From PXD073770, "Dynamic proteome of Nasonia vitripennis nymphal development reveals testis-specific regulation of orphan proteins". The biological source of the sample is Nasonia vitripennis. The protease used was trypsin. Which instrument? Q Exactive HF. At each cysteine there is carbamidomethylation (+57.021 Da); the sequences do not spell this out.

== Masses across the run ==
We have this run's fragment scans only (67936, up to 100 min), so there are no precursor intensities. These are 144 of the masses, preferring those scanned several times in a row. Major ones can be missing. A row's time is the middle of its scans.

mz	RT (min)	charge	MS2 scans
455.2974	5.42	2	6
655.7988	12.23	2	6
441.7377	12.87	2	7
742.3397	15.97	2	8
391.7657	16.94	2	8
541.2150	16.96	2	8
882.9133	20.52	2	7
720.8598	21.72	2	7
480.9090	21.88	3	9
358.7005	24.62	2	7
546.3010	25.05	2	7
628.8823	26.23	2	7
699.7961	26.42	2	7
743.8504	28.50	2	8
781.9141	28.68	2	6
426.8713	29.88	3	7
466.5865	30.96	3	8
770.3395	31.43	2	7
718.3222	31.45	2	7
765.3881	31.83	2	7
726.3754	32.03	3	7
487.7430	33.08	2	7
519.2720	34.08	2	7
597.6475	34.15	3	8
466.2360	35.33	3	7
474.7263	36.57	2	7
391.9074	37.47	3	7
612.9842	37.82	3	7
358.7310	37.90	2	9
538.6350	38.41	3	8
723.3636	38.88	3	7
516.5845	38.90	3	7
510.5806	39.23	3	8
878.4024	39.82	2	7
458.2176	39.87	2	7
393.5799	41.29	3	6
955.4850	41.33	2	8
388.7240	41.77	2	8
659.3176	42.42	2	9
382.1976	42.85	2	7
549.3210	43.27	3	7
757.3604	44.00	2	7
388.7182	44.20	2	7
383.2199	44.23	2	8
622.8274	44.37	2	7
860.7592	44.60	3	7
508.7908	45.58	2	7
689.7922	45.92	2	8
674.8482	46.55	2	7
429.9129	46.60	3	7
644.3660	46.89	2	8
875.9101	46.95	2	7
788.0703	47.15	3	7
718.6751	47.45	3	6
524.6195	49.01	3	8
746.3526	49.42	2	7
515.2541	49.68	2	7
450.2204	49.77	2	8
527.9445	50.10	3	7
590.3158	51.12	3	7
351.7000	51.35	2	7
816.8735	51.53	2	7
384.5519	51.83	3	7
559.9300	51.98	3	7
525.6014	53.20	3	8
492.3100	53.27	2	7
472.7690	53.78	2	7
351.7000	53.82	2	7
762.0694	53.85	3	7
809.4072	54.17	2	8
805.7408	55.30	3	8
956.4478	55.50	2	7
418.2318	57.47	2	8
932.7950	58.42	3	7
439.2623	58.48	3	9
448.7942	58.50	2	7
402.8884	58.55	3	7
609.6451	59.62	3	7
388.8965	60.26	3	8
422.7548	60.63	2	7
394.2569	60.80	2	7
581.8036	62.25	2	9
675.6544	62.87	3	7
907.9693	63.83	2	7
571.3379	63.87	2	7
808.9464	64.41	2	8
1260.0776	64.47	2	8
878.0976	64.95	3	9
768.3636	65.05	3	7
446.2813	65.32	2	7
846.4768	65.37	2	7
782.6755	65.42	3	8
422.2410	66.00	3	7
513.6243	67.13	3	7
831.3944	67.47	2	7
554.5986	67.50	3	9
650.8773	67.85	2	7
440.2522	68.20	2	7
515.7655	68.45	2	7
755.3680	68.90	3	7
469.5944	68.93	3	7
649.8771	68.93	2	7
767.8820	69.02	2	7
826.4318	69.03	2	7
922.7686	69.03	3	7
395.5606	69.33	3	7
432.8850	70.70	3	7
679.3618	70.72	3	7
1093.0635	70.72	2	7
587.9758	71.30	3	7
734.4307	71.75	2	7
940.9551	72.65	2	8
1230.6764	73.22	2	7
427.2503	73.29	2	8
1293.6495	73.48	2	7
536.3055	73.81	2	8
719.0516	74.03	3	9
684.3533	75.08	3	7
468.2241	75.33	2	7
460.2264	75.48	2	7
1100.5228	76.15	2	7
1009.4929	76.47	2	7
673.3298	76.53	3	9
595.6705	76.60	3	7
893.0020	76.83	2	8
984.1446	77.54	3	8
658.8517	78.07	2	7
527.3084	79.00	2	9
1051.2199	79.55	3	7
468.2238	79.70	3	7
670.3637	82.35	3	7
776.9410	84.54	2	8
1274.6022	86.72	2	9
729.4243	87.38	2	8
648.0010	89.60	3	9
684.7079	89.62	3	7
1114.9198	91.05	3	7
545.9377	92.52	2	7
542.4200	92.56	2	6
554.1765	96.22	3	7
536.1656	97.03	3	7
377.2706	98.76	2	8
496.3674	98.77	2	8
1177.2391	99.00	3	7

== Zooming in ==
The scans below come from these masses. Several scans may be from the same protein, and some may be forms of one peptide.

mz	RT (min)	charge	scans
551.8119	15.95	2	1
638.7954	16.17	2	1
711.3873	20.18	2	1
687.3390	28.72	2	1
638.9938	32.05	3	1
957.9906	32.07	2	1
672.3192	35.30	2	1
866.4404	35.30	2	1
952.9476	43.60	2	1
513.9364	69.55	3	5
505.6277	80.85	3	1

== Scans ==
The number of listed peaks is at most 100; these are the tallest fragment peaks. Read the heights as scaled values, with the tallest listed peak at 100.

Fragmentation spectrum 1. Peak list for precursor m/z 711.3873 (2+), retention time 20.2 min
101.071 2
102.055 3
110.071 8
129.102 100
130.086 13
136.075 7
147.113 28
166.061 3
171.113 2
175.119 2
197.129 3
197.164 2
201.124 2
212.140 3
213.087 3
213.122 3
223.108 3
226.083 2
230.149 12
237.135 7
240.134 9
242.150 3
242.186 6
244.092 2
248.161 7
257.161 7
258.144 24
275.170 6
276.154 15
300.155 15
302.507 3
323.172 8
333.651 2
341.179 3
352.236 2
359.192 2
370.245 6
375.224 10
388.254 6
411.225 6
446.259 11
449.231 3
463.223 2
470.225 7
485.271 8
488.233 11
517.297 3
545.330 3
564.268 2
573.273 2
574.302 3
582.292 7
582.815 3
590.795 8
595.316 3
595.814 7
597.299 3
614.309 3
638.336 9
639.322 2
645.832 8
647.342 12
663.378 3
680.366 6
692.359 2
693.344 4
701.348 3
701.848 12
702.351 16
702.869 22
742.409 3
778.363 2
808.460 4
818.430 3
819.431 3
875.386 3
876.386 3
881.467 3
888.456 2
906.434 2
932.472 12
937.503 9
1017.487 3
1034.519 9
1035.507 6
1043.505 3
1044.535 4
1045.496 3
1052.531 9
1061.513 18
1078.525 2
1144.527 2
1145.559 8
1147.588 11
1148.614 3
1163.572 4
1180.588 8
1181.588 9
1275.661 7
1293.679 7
Fragment matches:
101.07 imm(Q)
102.06 imm(E)
129.10 y(1)-H2O
130.09 y(1)-NH3
136.08 imm(Y)
147.11 y(1)
242.19 b(2)
257.16 y(2)-H2O
258.14 y(2)-NH3
275.17 y(2)
352.24 b(3)-H2O
370.25 b(3)
388.25 y(3)
485.27 b(4)
517.30 y(4)
574.30 b(9)²⁺
582.29 y(9)-NH3²⁺
590.80 y(9)²⁺
597.30 b(5)-NH3
614.31 b(5)
638.34 b(10)²⁺
647.34 y(10)²⁺
680.37 y(5)
702.87 p-NH3²⁺
742.41 b(6)
808.46 y(6)
888.46 b(7)-NH3
937.50 y(7)
1017.49 b(8)-NH3
1034.52 b(8)
1035.51 y(8)-NH3
1052.53 y(8)
1147.59 b(9)
1163.57 y(9)-NH3
1180.59 y(9)
1181.59 y(9) iso1
1275.66 b(10)
1293.68 y(10)
Top hit: KLQDEKYELQK
Chance of being right: 99%
Protein: Uncharacterized protein (A0A7M7IX55)

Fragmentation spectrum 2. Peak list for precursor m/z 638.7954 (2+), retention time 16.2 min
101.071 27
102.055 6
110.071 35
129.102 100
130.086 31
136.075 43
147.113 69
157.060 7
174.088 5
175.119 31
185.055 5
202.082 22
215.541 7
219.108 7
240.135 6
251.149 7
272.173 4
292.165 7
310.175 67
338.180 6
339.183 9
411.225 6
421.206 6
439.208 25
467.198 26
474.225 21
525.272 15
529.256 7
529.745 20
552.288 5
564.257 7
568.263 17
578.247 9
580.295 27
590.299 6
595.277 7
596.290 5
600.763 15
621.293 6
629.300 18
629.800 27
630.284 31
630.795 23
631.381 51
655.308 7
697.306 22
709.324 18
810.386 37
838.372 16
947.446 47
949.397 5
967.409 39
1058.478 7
Fragment matches:
101.07 imm(Q)
102.06 imm(E)
110.07 imm(H)
129.10 y(1)-H2O
130.09 y(1)-NH3
136.08 imm(Y)
147.11 y(1)
174.09 a(2)
185.06 b(2)-NH3
202.08 b(2)
251.15 internal HL
292.17 y(2)-H2O
310.18 y(2)
421.21 y(3)-H2O
439.21 a(4)
467.20 b(4)
474.23 y(7)²⁺
529.75 y(8)-NH3²⁺
568.26 y(4)
595.28 y(9)²⁺
630.28 p-NH3²⁺
697.31 y(5)
709.32 b(6)
810.39 y(6)
838.37 b(7)
947.45 y(7)
949.40 b(8)-H2O
967.41 b(8)
1058.48 y(8)-NH3
Top hit: SNQHLEEEYK
Chance of being right: 99%
Protein: Uncharacterized protein (A0A7M7IX55)

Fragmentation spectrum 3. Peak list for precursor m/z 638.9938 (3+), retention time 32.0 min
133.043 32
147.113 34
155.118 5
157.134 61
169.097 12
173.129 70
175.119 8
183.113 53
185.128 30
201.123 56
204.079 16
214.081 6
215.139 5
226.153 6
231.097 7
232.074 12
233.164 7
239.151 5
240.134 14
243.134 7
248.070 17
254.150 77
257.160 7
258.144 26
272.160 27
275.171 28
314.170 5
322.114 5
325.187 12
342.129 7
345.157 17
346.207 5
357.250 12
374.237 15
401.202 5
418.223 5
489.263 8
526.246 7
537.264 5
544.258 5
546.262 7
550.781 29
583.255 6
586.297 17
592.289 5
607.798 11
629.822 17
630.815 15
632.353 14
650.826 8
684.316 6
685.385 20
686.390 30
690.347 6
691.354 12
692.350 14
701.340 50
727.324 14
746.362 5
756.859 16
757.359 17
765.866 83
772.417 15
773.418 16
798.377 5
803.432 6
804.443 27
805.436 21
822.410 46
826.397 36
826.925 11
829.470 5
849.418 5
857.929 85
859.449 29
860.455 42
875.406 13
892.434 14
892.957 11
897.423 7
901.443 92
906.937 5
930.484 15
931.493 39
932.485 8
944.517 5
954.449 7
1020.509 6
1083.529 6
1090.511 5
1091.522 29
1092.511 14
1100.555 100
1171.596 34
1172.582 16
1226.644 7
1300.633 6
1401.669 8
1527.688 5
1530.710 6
Fragment matches:
147.11 y(1)
157.13 internal AI-CO
169.10 internal AP
173.13 a(2)
183.11 b(2)-H2O
185.13 internal AI
201.12 b(2)
215.14 internal IE-CO
226.15 internal PK
231.10 internal ET
243.13 internal IE
254.15 b(3)-H2O
257.16 y(2)-H2O
258.14 y(2)-NH3
272.16 b(3)
275.17 y(2)
314.17 internal AIE
374.24 y(3)
401.20 internal SAIE
550.78 y(9)²⁺
586.30 y(10)²⁺
650.83 y(11)²⁺
692.35 y(12)-H2O²⁺
701.34 y(12)²⁺
727.32 internal PKEDEQ
746.36 y(6)
756.86 y(13)-H2O²⁺
757.36 y(13)-NH3²⁺
765.87 y(13)²⁺
822.41 y(14)²⁺
849.42 y(15)-NH3²⁺
857.93 y(15)²⁺
875.41 y(7)
892.43 y(16)-H2O²⁺
901.44 y(16)²⁺
1083.53 y(9)-NH3
1100.56 y(9)
1171.60 y(10)
1300.63 y(11)
1401.67 y(12)
1530.71 y(13)
Top hit: LSAIETEAPKEDEQVQK
Chance of being right: 99%
Protein: Uncharacterized protein (A0A7M7IX55)

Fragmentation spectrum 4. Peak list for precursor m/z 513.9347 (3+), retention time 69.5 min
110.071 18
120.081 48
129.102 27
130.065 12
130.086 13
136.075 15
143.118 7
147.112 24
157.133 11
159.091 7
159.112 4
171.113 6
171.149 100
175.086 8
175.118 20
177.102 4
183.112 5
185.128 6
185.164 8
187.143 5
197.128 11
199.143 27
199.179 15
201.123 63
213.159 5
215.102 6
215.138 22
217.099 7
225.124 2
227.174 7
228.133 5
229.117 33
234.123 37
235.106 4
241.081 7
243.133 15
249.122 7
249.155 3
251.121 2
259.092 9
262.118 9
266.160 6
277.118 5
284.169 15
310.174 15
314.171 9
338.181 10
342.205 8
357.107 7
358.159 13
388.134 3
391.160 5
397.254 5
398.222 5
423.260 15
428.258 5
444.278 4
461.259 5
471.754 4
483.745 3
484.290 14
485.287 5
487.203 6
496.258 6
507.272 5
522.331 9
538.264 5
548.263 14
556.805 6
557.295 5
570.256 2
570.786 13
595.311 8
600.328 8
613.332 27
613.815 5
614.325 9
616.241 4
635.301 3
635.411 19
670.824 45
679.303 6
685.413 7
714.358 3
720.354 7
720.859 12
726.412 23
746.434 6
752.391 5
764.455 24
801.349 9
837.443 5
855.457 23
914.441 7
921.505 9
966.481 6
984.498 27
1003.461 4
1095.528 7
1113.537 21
Fragment matches:
110.07 imm(H)
129.10 y(1)-H2O
130.09 y(1)-NH3
147.11 y(1)
171.15 a(2)
199.14 b(2)
266.16 y(2)-H2O
284.17 y(2)
314.17 b(3)
338.18 internal SLH
358.16 internal DLE
388.13 internal EEE
397.25 y(3)
483.75 y(8)-H2O²⁺
484.29 y(4)
487.20 internal DLEE
548.26 y(9)-H2O²⁺
595.31 y(5)-H2O
613.33 y(5)
613.82 y(10)²⁺
720.86 y(12)²⁺
726.41 y(6)
837.44 y(7)-H2O
855.46 y(7)
966.48 y(8)-H2O
984.50 y(8)
1095.53 y(9)-H2O
1113.54 y(9)
Top hit: VVDLEEEIESLHK
Chance of being right: 99%
Protein: Uncharacterized protein (A0A7M7IX55)
Probably co-isolated: NFELVLYK, charge 2, m/z 513.29; its peaks: b(2) 262.12, y(2) 310.17, b(3) 391.16, y(3) 423.26, y(4) 522.33, y(5) 635.41, y(6) 764.46

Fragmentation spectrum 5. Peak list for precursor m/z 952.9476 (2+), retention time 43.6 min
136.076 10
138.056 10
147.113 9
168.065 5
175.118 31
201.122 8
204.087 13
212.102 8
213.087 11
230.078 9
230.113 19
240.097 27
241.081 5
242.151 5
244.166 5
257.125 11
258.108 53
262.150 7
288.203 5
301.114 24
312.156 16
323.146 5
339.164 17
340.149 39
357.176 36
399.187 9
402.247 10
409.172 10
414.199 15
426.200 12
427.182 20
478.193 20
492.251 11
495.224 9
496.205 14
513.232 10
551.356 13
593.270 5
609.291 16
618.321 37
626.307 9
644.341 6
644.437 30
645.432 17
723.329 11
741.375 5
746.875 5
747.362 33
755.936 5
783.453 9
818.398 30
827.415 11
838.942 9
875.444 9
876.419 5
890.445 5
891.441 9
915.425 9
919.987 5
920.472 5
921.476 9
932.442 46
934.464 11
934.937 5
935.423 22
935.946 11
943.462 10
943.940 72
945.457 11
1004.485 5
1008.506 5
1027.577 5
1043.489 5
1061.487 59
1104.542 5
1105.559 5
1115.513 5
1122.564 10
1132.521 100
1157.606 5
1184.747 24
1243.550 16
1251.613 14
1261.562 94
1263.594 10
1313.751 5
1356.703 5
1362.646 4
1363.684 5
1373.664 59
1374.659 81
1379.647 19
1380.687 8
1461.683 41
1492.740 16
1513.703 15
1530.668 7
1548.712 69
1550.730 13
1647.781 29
Fragment matches:
175.12 y(1)
201.12 internal SL
230.11 a(2)
240.10 b(2)-H2O
241.08 b(2)-NH3
258.11 b(2)
288.20 y(2)
339.16 b(3)-H2O
340.15 b(3)-NH3
357.18 b(3)
402.25 y(3)
426.20 b(4)-H2O
427.18 b(4)-NH3
513.23 b(5)-H2O
618.32 y(5)
747.36 y(6)
818.40 y(7)
932.44 y(8)
943.94 p-H2O²⁺
1061.49 y(9)
1132.52 y(10)
1243.55 y(11)-H2O
1261.56 y(11)
1374.66 y(12)
1461.68 y(13)
1548.71 y(14)
1647.78 y(15)
Top hit: QEVSSLEAENAESENLR
Chance of being right: 99%
Protein: Uncharacterized protein (A0A7M7IX55)

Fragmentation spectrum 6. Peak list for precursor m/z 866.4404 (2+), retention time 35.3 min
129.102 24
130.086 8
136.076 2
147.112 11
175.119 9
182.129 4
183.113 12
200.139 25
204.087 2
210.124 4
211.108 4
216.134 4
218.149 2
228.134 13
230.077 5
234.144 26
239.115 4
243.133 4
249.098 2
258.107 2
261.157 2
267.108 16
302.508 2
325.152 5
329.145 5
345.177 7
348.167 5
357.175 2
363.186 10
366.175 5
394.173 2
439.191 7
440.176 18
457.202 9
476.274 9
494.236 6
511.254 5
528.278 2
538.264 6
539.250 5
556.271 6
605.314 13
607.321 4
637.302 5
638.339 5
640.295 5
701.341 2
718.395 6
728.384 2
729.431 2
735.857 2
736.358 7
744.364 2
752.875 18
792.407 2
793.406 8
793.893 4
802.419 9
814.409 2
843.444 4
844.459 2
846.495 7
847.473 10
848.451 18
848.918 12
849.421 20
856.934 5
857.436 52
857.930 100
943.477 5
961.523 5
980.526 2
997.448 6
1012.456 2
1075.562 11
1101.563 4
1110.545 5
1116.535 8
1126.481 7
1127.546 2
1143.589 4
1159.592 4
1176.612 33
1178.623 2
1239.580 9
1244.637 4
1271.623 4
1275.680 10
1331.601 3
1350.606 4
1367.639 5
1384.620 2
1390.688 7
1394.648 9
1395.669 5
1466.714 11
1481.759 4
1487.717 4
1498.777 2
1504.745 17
Fragment matches:
129.10 y(1)-H2O
130.09 y(1)-NH3
147.11 y(1)
200.14 a(2)
210.12 b(2)-H2O
211.11 b(2)-NH3
216.13 y(2)-H2O
228.13 b(2)
230.08 internal ND
234.14 y(2)
243.13 internal IE
325.15 b(3)-NH3
329.15 internal VND
345.18 y(3)-H2O
363.19 y(3)
439.19 b(4)-H2O
440.18 b(4)-NH3
457.20 b(4)
476.27 y(4)
528.28 a(5)
538.26 b(5)-H2O
539.25 b(5)-NH3
556.27 b(5)
605.31 y(5)
638.34 y(11)²⁺
640.30 b(6)-NH3
718.40 y(6)
744.36 y(13)-NH3²⁺
752.88 y(13)²⁺
793.41 y(14)-H2O²⁺
793.89 y(14)-NH3²⁺
802.42 y(14)²⁺
846.50 y(7)
857.44 p-H2O²⁺
857.93 p-NH3²⁺
961.52 y(8)
997.45 b(9)-NH3
1075.56 y(9)
1110.55 b(10)-NH3
1159.59 y(10)-NH3
1176.61 y(10)
1239.58 b(11)-NH3
1275.68 y(11)
1390.69 y(12)
1487.72 y(13)-NH3
1504.75 y(13)
Top hit: QVNDVTNDKIELESK
Chance of being right: 99%
Protein: Uncharacterized protein (A0A7M7IX55)
Probably co-isolated: HEVQLECTVSSNMAK, charge 2, m/z 866.90; its peaks: y(2) 218.15, b(2) 267.11, b(3) 366.18, b(4) 494.24, b(5) 607.32, b(6) 736.36, y(10) 1126.48, b(12) 1384.62

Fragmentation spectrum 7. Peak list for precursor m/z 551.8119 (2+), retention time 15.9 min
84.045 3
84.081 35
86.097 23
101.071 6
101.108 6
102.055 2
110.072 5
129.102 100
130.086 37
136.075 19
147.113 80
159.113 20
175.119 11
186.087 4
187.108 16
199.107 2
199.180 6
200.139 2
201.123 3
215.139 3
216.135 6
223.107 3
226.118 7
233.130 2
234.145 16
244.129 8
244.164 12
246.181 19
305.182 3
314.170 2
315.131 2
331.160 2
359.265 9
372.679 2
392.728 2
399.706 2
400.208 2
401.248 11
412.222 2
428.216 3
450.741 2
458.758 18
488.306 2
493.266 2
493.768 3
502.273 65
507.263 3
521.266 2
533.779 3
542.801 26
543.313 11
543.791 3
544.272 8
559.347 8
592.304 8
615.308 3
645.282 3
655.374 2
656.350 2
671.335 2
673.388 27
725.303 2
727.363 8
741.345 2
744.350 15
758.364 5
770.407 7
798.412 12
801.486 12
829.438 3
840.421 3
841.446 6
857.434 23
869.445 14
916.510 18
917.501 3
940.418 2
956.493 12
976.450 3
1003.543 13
Fragment matches:
84.05 imm(E-H2O)
84.08 imm(K-NH3)
86.10 imm(L/I)
101.11 imm(K)
102.06 imm(E)
129.10 y(1)-H2O
130.09 y(1)-NH3
147.11 y(1)
159.11 a(2)
186.09 internal NA
187.11 b(2)
216.14 internal DK-CO
244.13 internal DK
246.18 y(2)
314.17 internal AEL
315.13 internal NAE
331.16 internal SDK
359.27 y(3)
372.68 b(7)²⁺
392.73 y(7)-NH3²⁺
401.25 y(7)²⁺
412.22 b(4)-H2O
428.22 internal NAEL
458.76 y(8)²⁺
488.31 y(4)
493.27 y(9)-H2O²⁺
493.77 y(9)-NH3²⁺
502.27 y(9)²⁺
542.80 p-H2O²⁺
544.27 b(5)
559.35 y(5)
615.31 b(6)
655.37 y(6)-H2O
673.39 y(6)
744.35 b(7)
801.49 y(7)
829.44 a(8)
857.43 b(8)
916.51 y(8)
956.49 b(9)
1003.54 y(9)
Top hit: VSDKNAELVK
Chance of being right: 90%
Protein: Uncharacterized protein (A0A7M7IX55)

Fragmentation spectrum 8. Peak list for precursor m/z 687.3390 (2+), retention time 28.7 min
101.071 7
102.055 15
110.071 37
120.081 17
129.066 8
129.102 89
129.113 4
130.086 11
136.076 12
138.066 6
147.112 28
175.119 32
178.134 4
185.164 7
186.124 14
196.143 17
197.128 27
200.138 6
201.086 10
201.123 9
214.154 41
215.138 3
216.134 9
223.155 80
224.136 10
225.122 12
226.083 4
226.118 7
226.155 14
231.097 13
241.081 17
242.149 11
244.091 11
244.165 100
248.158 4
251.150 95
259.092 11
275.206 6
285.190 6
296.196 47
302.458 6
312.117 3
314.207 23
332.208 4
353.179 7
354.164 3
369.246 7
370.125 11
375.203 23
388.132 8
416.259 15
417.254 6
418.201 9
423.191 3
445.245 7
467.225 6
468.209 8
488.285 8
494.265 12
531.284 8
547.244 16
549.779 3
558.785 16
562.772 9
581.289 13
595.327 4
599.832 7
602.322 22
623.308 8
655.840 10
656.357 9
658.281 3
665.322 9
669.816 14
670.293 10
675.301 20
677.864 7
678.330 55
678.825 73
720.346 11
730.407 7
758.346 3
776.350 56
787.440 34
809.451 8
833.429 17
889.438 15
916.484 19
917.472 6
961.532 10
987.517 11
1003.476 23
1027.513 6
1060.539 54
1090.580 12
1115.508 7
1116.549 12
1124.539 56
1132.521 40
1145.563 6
Fragment matches:
101.07 a(1)
102.06 imm(E)
129.11 imm(R)
175.12 y(1)
214.15 a(2)
224.14 b(2)-H2O
225.12 b(2)-NH3
242.15 b(2)
353.18 b(3)-H2O
354.16 b(3)-NH3
418.20 y(3)
467.23 b(4)-H2O
468.21 b(4)-NH3
547.24 y(4)
581.29 b(5)-NH3
623.31 y(10)²⁺
658.28 y(5)-NH3
675.30 y(5)
678.33 p-H2O²⁺
678.83 p-NH3²⁺
758.35 y(6)-H2O
776.35 y(6)
889.44 y(7)
1003.48 y(8)
1132.52 y(9)
Top hit: QIENLTQENER
Chance of being right: 99%
Protein: Uncharacterized protein (A0A7M7IX55)

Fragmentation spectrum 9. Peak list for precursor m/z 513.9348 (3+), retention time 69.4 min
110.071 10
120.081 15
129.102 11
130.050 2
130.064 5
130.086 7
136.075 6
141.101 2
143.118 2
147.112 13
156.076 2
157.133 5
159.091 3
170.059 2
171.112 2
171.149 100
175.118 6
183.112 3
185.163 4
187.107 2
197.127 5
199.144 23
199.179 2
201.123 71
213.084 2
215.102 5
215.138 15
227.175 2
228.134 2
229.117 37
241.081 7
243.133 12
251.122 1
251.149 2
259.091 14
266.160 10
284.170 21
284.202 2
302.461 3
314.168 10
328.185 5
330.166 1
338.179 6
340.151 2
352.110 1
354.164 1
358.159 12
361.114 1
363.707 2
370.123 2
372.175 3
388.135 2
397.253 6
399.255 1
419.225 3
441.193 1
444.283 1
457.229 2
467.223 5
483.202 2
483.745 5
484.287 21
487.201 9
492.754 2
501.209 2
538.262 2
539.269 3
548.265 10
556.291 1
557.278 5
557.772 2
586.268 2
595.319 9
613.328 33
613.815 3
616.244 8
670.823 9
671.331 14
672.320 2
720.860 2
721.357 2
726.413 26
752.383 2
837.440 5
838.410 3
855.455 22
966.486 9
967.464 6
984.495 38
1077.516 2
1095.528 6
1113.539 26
Same precursor as scan 4 and at about the same time. Shared peaks include scan 4's y(4), y(5), y(6), y(7), y(8), y(9), y(10)²⁺ and y(12)²⁺.
Fragment matches:
110.07 imm(H)
129.10 y(1)-H2O
130.09 y(1)-NH3
147.11 y(1)
171.15 a(2)
183.11 internal SL-H2O
187.11 internal VD-CO
199.14 b(2)
201.12 internal SL
215.10 internal VD
215.14 internal LE-CO
229.12 internal DL
241.08 internal EE-H2O
243.13 internal LE
251.15 internal LH
259.09 internal EE
266.16 y(2)-H2O
284.17 y(2)
314.17 b(3)
328.19 internal VDL
330.17 internal IES
338.18 internal SLH
340.15 internal DLE-H2O
354.16 internal LEE-H2O
358.16 internal DLE
363.71 y(6)²⁺
370.12 internal EEE-H2O
372.18 internal LEE
388.14 internal EEE
397.25 y(3)
419.23 y(7)-H2O²⁺
457.23 internal VDLE
467.22 internal ESLH
483.75 y(8)-H2O²⁺
484.29 y(4)
487.20 internal DLEE
492.75 y(8)²⁺
548.27 y(9)-H2O²⁺
556.29 b(5)
557.28 y(9)²⁺
595.32 y(5)-H2O
613.33 y(5)
613.82 y(10)²⁺
671.33 y(11)²⁺
720.86 y(12)²⁺
721.36 y(12)²⁺ iso1
726.41 y(6)
837.44 y(7)-H2O
855.46 y(7)
966.49 y(8)-H2O
967.46 y(8)-NH3
984.50 y(8)
1095.53 y(9)-H2O
1113.54 y(9)
Top hit: VVDLEEEIESLHK
Chance of being right: 99%
Protein: Uncharacterized protein (A0A7M7IX55)

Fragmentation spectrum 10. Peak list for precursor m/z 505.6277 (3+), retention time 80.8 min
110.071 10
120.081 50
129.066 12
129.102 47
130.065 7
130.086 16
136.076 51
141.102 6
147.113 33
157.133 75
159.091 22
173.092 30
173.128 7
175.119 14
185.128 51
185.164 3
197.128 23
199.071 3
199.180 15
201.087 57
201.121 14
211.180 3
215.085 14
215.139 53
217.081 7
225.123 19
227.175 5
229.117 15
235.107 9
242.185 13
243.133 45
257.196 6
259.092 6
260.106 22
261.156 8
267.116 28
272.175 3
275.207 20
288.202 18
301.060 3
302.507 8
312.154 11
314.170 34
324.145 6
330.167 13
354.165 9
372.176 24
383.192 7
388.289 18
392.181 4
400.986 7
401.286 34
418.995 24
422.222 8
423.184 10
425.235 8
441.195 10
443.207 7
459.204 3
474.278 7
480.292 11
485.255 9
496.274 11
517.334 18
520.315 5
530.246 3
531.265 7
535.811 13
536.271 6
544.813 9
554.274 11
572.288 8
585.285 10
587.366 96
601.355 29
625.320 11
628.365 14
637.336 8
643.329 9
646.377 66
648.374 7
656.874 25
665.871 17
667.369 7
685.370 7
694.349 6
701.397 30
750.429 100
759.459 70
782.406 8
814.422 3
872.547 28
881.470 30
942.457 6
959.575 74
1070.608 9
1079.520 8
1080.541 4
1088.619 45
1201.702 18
Fragment matches:
129.10 y(1)-H2O
130.09 y(1)-NH3
147.11 y(1)
157.13 a(2)
185.13 b(2)
257.20 y(2)-H2O
275.21 y(2)
312.15 internal LES-H2O
314.17 b(3)
330.17 internal LES
354.17 internal ELE-H2O
372.18 internal ELE
388.29 y(3)
480.29 y(8)²⁺
517.33 y(4)
535.81 y(9)-H2O²⁺
544.81 y(9)²⁺
601.36 y(10)²⁺
625.32 b(6)-H2O
628.37 y(5)-H2O
643.33 b(6)
646.38 y(5)
656.87 y(11)-H2O²⁺
665.87 y(11)²⁺
701.40 y(12)²⁺
759.46 y(6)
872.55 y(7)
959.58 y(8)
1070.61 y(9)-H2O
1088.62 y(9)
1201.70 y(10)
Top hit: IAELESLIEELKK
Chance of being right: 99%
Protein: Uncharacterized protein (A0A7M7IX55)

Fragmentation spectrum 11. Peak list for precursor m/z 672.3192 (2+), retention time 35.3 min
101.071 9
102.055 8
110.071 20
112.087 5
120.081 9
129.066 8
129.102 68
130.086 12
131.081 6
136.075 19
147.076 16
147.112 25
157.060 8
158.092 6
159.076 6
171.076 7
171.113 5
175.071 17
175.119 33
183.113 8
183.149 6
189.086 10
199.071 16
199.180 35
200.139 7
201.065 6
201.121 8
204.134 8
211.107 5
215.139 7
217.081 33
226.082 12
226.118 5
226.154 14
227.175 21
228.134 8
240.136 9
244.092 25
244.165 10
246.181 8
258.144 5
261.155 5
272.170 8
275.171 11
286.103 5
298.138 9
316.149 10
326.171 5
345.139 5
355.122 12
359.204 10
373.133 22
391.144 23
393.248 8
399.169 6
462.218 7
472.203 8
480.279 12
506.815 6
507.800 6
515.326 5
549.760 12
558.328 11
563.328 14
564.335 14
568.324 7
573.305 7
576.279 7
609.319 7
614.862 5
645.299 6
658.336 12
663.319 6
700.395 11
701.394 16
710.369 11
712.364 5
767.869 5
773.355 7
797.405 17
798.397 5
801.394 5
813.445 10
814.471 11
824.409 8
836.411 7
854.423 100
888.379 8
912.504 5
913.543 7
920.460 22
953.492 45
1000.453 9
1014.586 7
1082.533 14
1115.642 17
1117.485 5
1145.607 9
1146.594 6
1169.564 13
Fragment matches:
102.06 imm(E)
120.08 imm(F)
129.10 y(1)-H2O
130.09 y(1)-NH3
147.08 a(2)
147.11 y(1)
157.06 b(2)-H2O
175.07 b(2)
244.09 b(3)-H2O
246.18 y(2)
298.14 internal SEV-H2O
316.15 internal SEV
373.13 b(4)-H2O
391.14 b(4)
393.25 y(3)
472.20 b(5)-H2O
480.28 y(4)
576.28 y(11)-H2O²⁺
609.32 y(5)
663.32 p-H2O²⁺
710.37 y(6)
797.41 y(7)
836.41 y(8)-H2O
854.42 y(8)
953.49 y(9)
1082.53 y(10)
1169.56 y(11)
Top hit: SSSEVGSTESFVK
Chance of being right: 99%
Protein: Uncharacterized protein (A0A7M7IX55)

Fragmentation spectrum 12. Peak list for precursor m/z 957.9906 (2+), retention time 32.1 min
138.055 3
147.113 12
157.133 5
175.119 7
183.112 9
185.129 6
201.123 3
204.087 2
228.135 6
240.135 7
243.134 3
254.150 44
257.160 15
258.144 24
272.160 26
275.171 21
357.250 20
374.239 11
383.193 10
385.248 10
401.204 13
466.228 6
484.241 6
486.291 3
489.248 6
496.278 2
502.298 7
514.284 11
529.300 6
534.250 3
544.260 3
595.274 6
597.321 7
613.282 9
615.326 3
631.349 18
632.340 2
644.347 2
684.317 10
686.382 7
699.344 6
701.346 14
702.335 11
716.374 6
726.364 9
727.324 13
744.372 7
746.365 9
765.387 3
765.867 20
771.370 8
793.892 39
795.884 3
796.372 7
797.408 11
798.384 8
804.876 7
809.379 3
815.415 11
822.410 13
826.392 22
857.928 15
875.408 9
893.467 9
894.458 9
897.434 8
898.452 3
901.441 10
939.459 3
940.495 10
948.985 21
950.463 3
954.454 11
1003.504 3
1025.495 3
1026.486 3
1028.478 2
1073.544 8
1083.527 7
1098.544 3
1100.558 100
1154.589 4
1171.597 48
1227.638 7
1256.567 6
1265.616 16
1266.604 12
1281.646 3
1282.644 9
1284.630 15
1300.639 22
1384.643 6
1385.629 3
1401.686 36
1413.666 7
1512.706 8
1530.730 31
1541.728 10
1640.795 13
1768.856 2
Same neutral mass as scan 3, at another charge and at about the same time. Recurring here: that scan's y(11), y(12), y(12)²⁺, y(13), y(13)²⁺, y(14)²⁺, y(15)²⁺ and y(16)²⁺.
Fragment matches:
147.11 y(1)
157.13 internal AI-CO
183.11 b(2)-H2O
185.13 internal AI
201.12 b(2)
228.14 internal QV
243.13 internal IE
254.15 b(3)-H2O
257.16 y(2)-H2O
258.14 y(2)-NH3
272.16 b(3)
275.17 y(2)
357.25 a(4)
374.24 y(3)
385.25 b(4)
401.20 internal SAIE
486.29 a(5)
496.28 b(5)-H2O
502.30 y(4)
514.28 b(5)
597.32 b(6)-H2O
701.35 y(12)²⁺
726.36 b(7)-H2O
727.32 internal PKEDEQ
744.37 b(7)
746.37 y(6)
765.87 y(13)²⁺
771.37 b(14)²⁺
797.41 b(8)-H2O
815.42 b(8)
822.41 y(14)²⁺
857.93 y(15)²⁺
875.41 y(7)
894.46 b(9)-H2O
901.44 y(16)²⁺
948.99 p-H2O²⁺
1003.50 y(8)
1083.53 y(9)-NH3
1100.56 y(9)
1171.60 y(10)
1284.63 b(12)
1300.64 y(11)
1401.69 y(12)
1413.67 b(13)
1512.71 y(13)-H2O
1530.73 y(13)
1541.73 b(14)
1640.80 b(15)
1768.86 b(16)
Top hit: LSAIETEAPKEDEQVQK
Chance of being right: 99%
Protein: Uncharacterized protein (A0A7M7IX55)

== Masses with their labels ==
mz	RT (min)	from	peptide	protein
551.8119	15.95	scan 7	VSDKNAELVK	Uncharacterized protein (A0A7M7IX55)
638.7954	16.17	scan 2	SNQHLEEEYK	Uncharacterized protein (A0A7M7IX55)
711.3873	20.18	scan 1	KLQDEKYELQK	Uncharacterized protein (A0A7M7IX55)
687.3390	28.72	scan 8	QIENLTQENER	Uncharacterized protein (A0A7M7IX55)
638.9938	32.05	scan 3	LSAIETEAPKEDEQVQK	Uncharacterized protein (A0A7M7IX55)
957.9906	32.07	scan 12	LSAIETEAPKEDEQVQK	Uncharacterized protein (A0A7M7IX55)
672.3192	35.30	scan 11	SSSEVGSTESFVK	Uncharacterized protein (A0A7M7IX55)
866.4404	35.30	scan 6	QVNDVTNDKIELESK	Uncharacterized protein (A0A7M7IX55)
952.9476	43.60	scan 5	QEVSSLEAENAESENLR	Uncharacterized protein (A0A7M7IX55)
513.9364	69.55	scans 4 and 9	VVDLEEEIESLHK	Uncharacterized protein (A0A7M7IX55)
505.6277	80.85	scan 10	IAELESLIEELKK	Uncharacterized protein (A0A7M7IX55)

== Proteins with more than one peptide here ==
- Scans 1, 2, 3, 4, 5, 6, 7, 8, 9, 10, 11 and 12: 10 peptides of Uncharacterized protein (A0A7M7IX55). These scans cover residues 409-419, 445-467, 494-525, 561-570, 646-662, 669-681, 699-709 and 722-734 of its 3258 residues.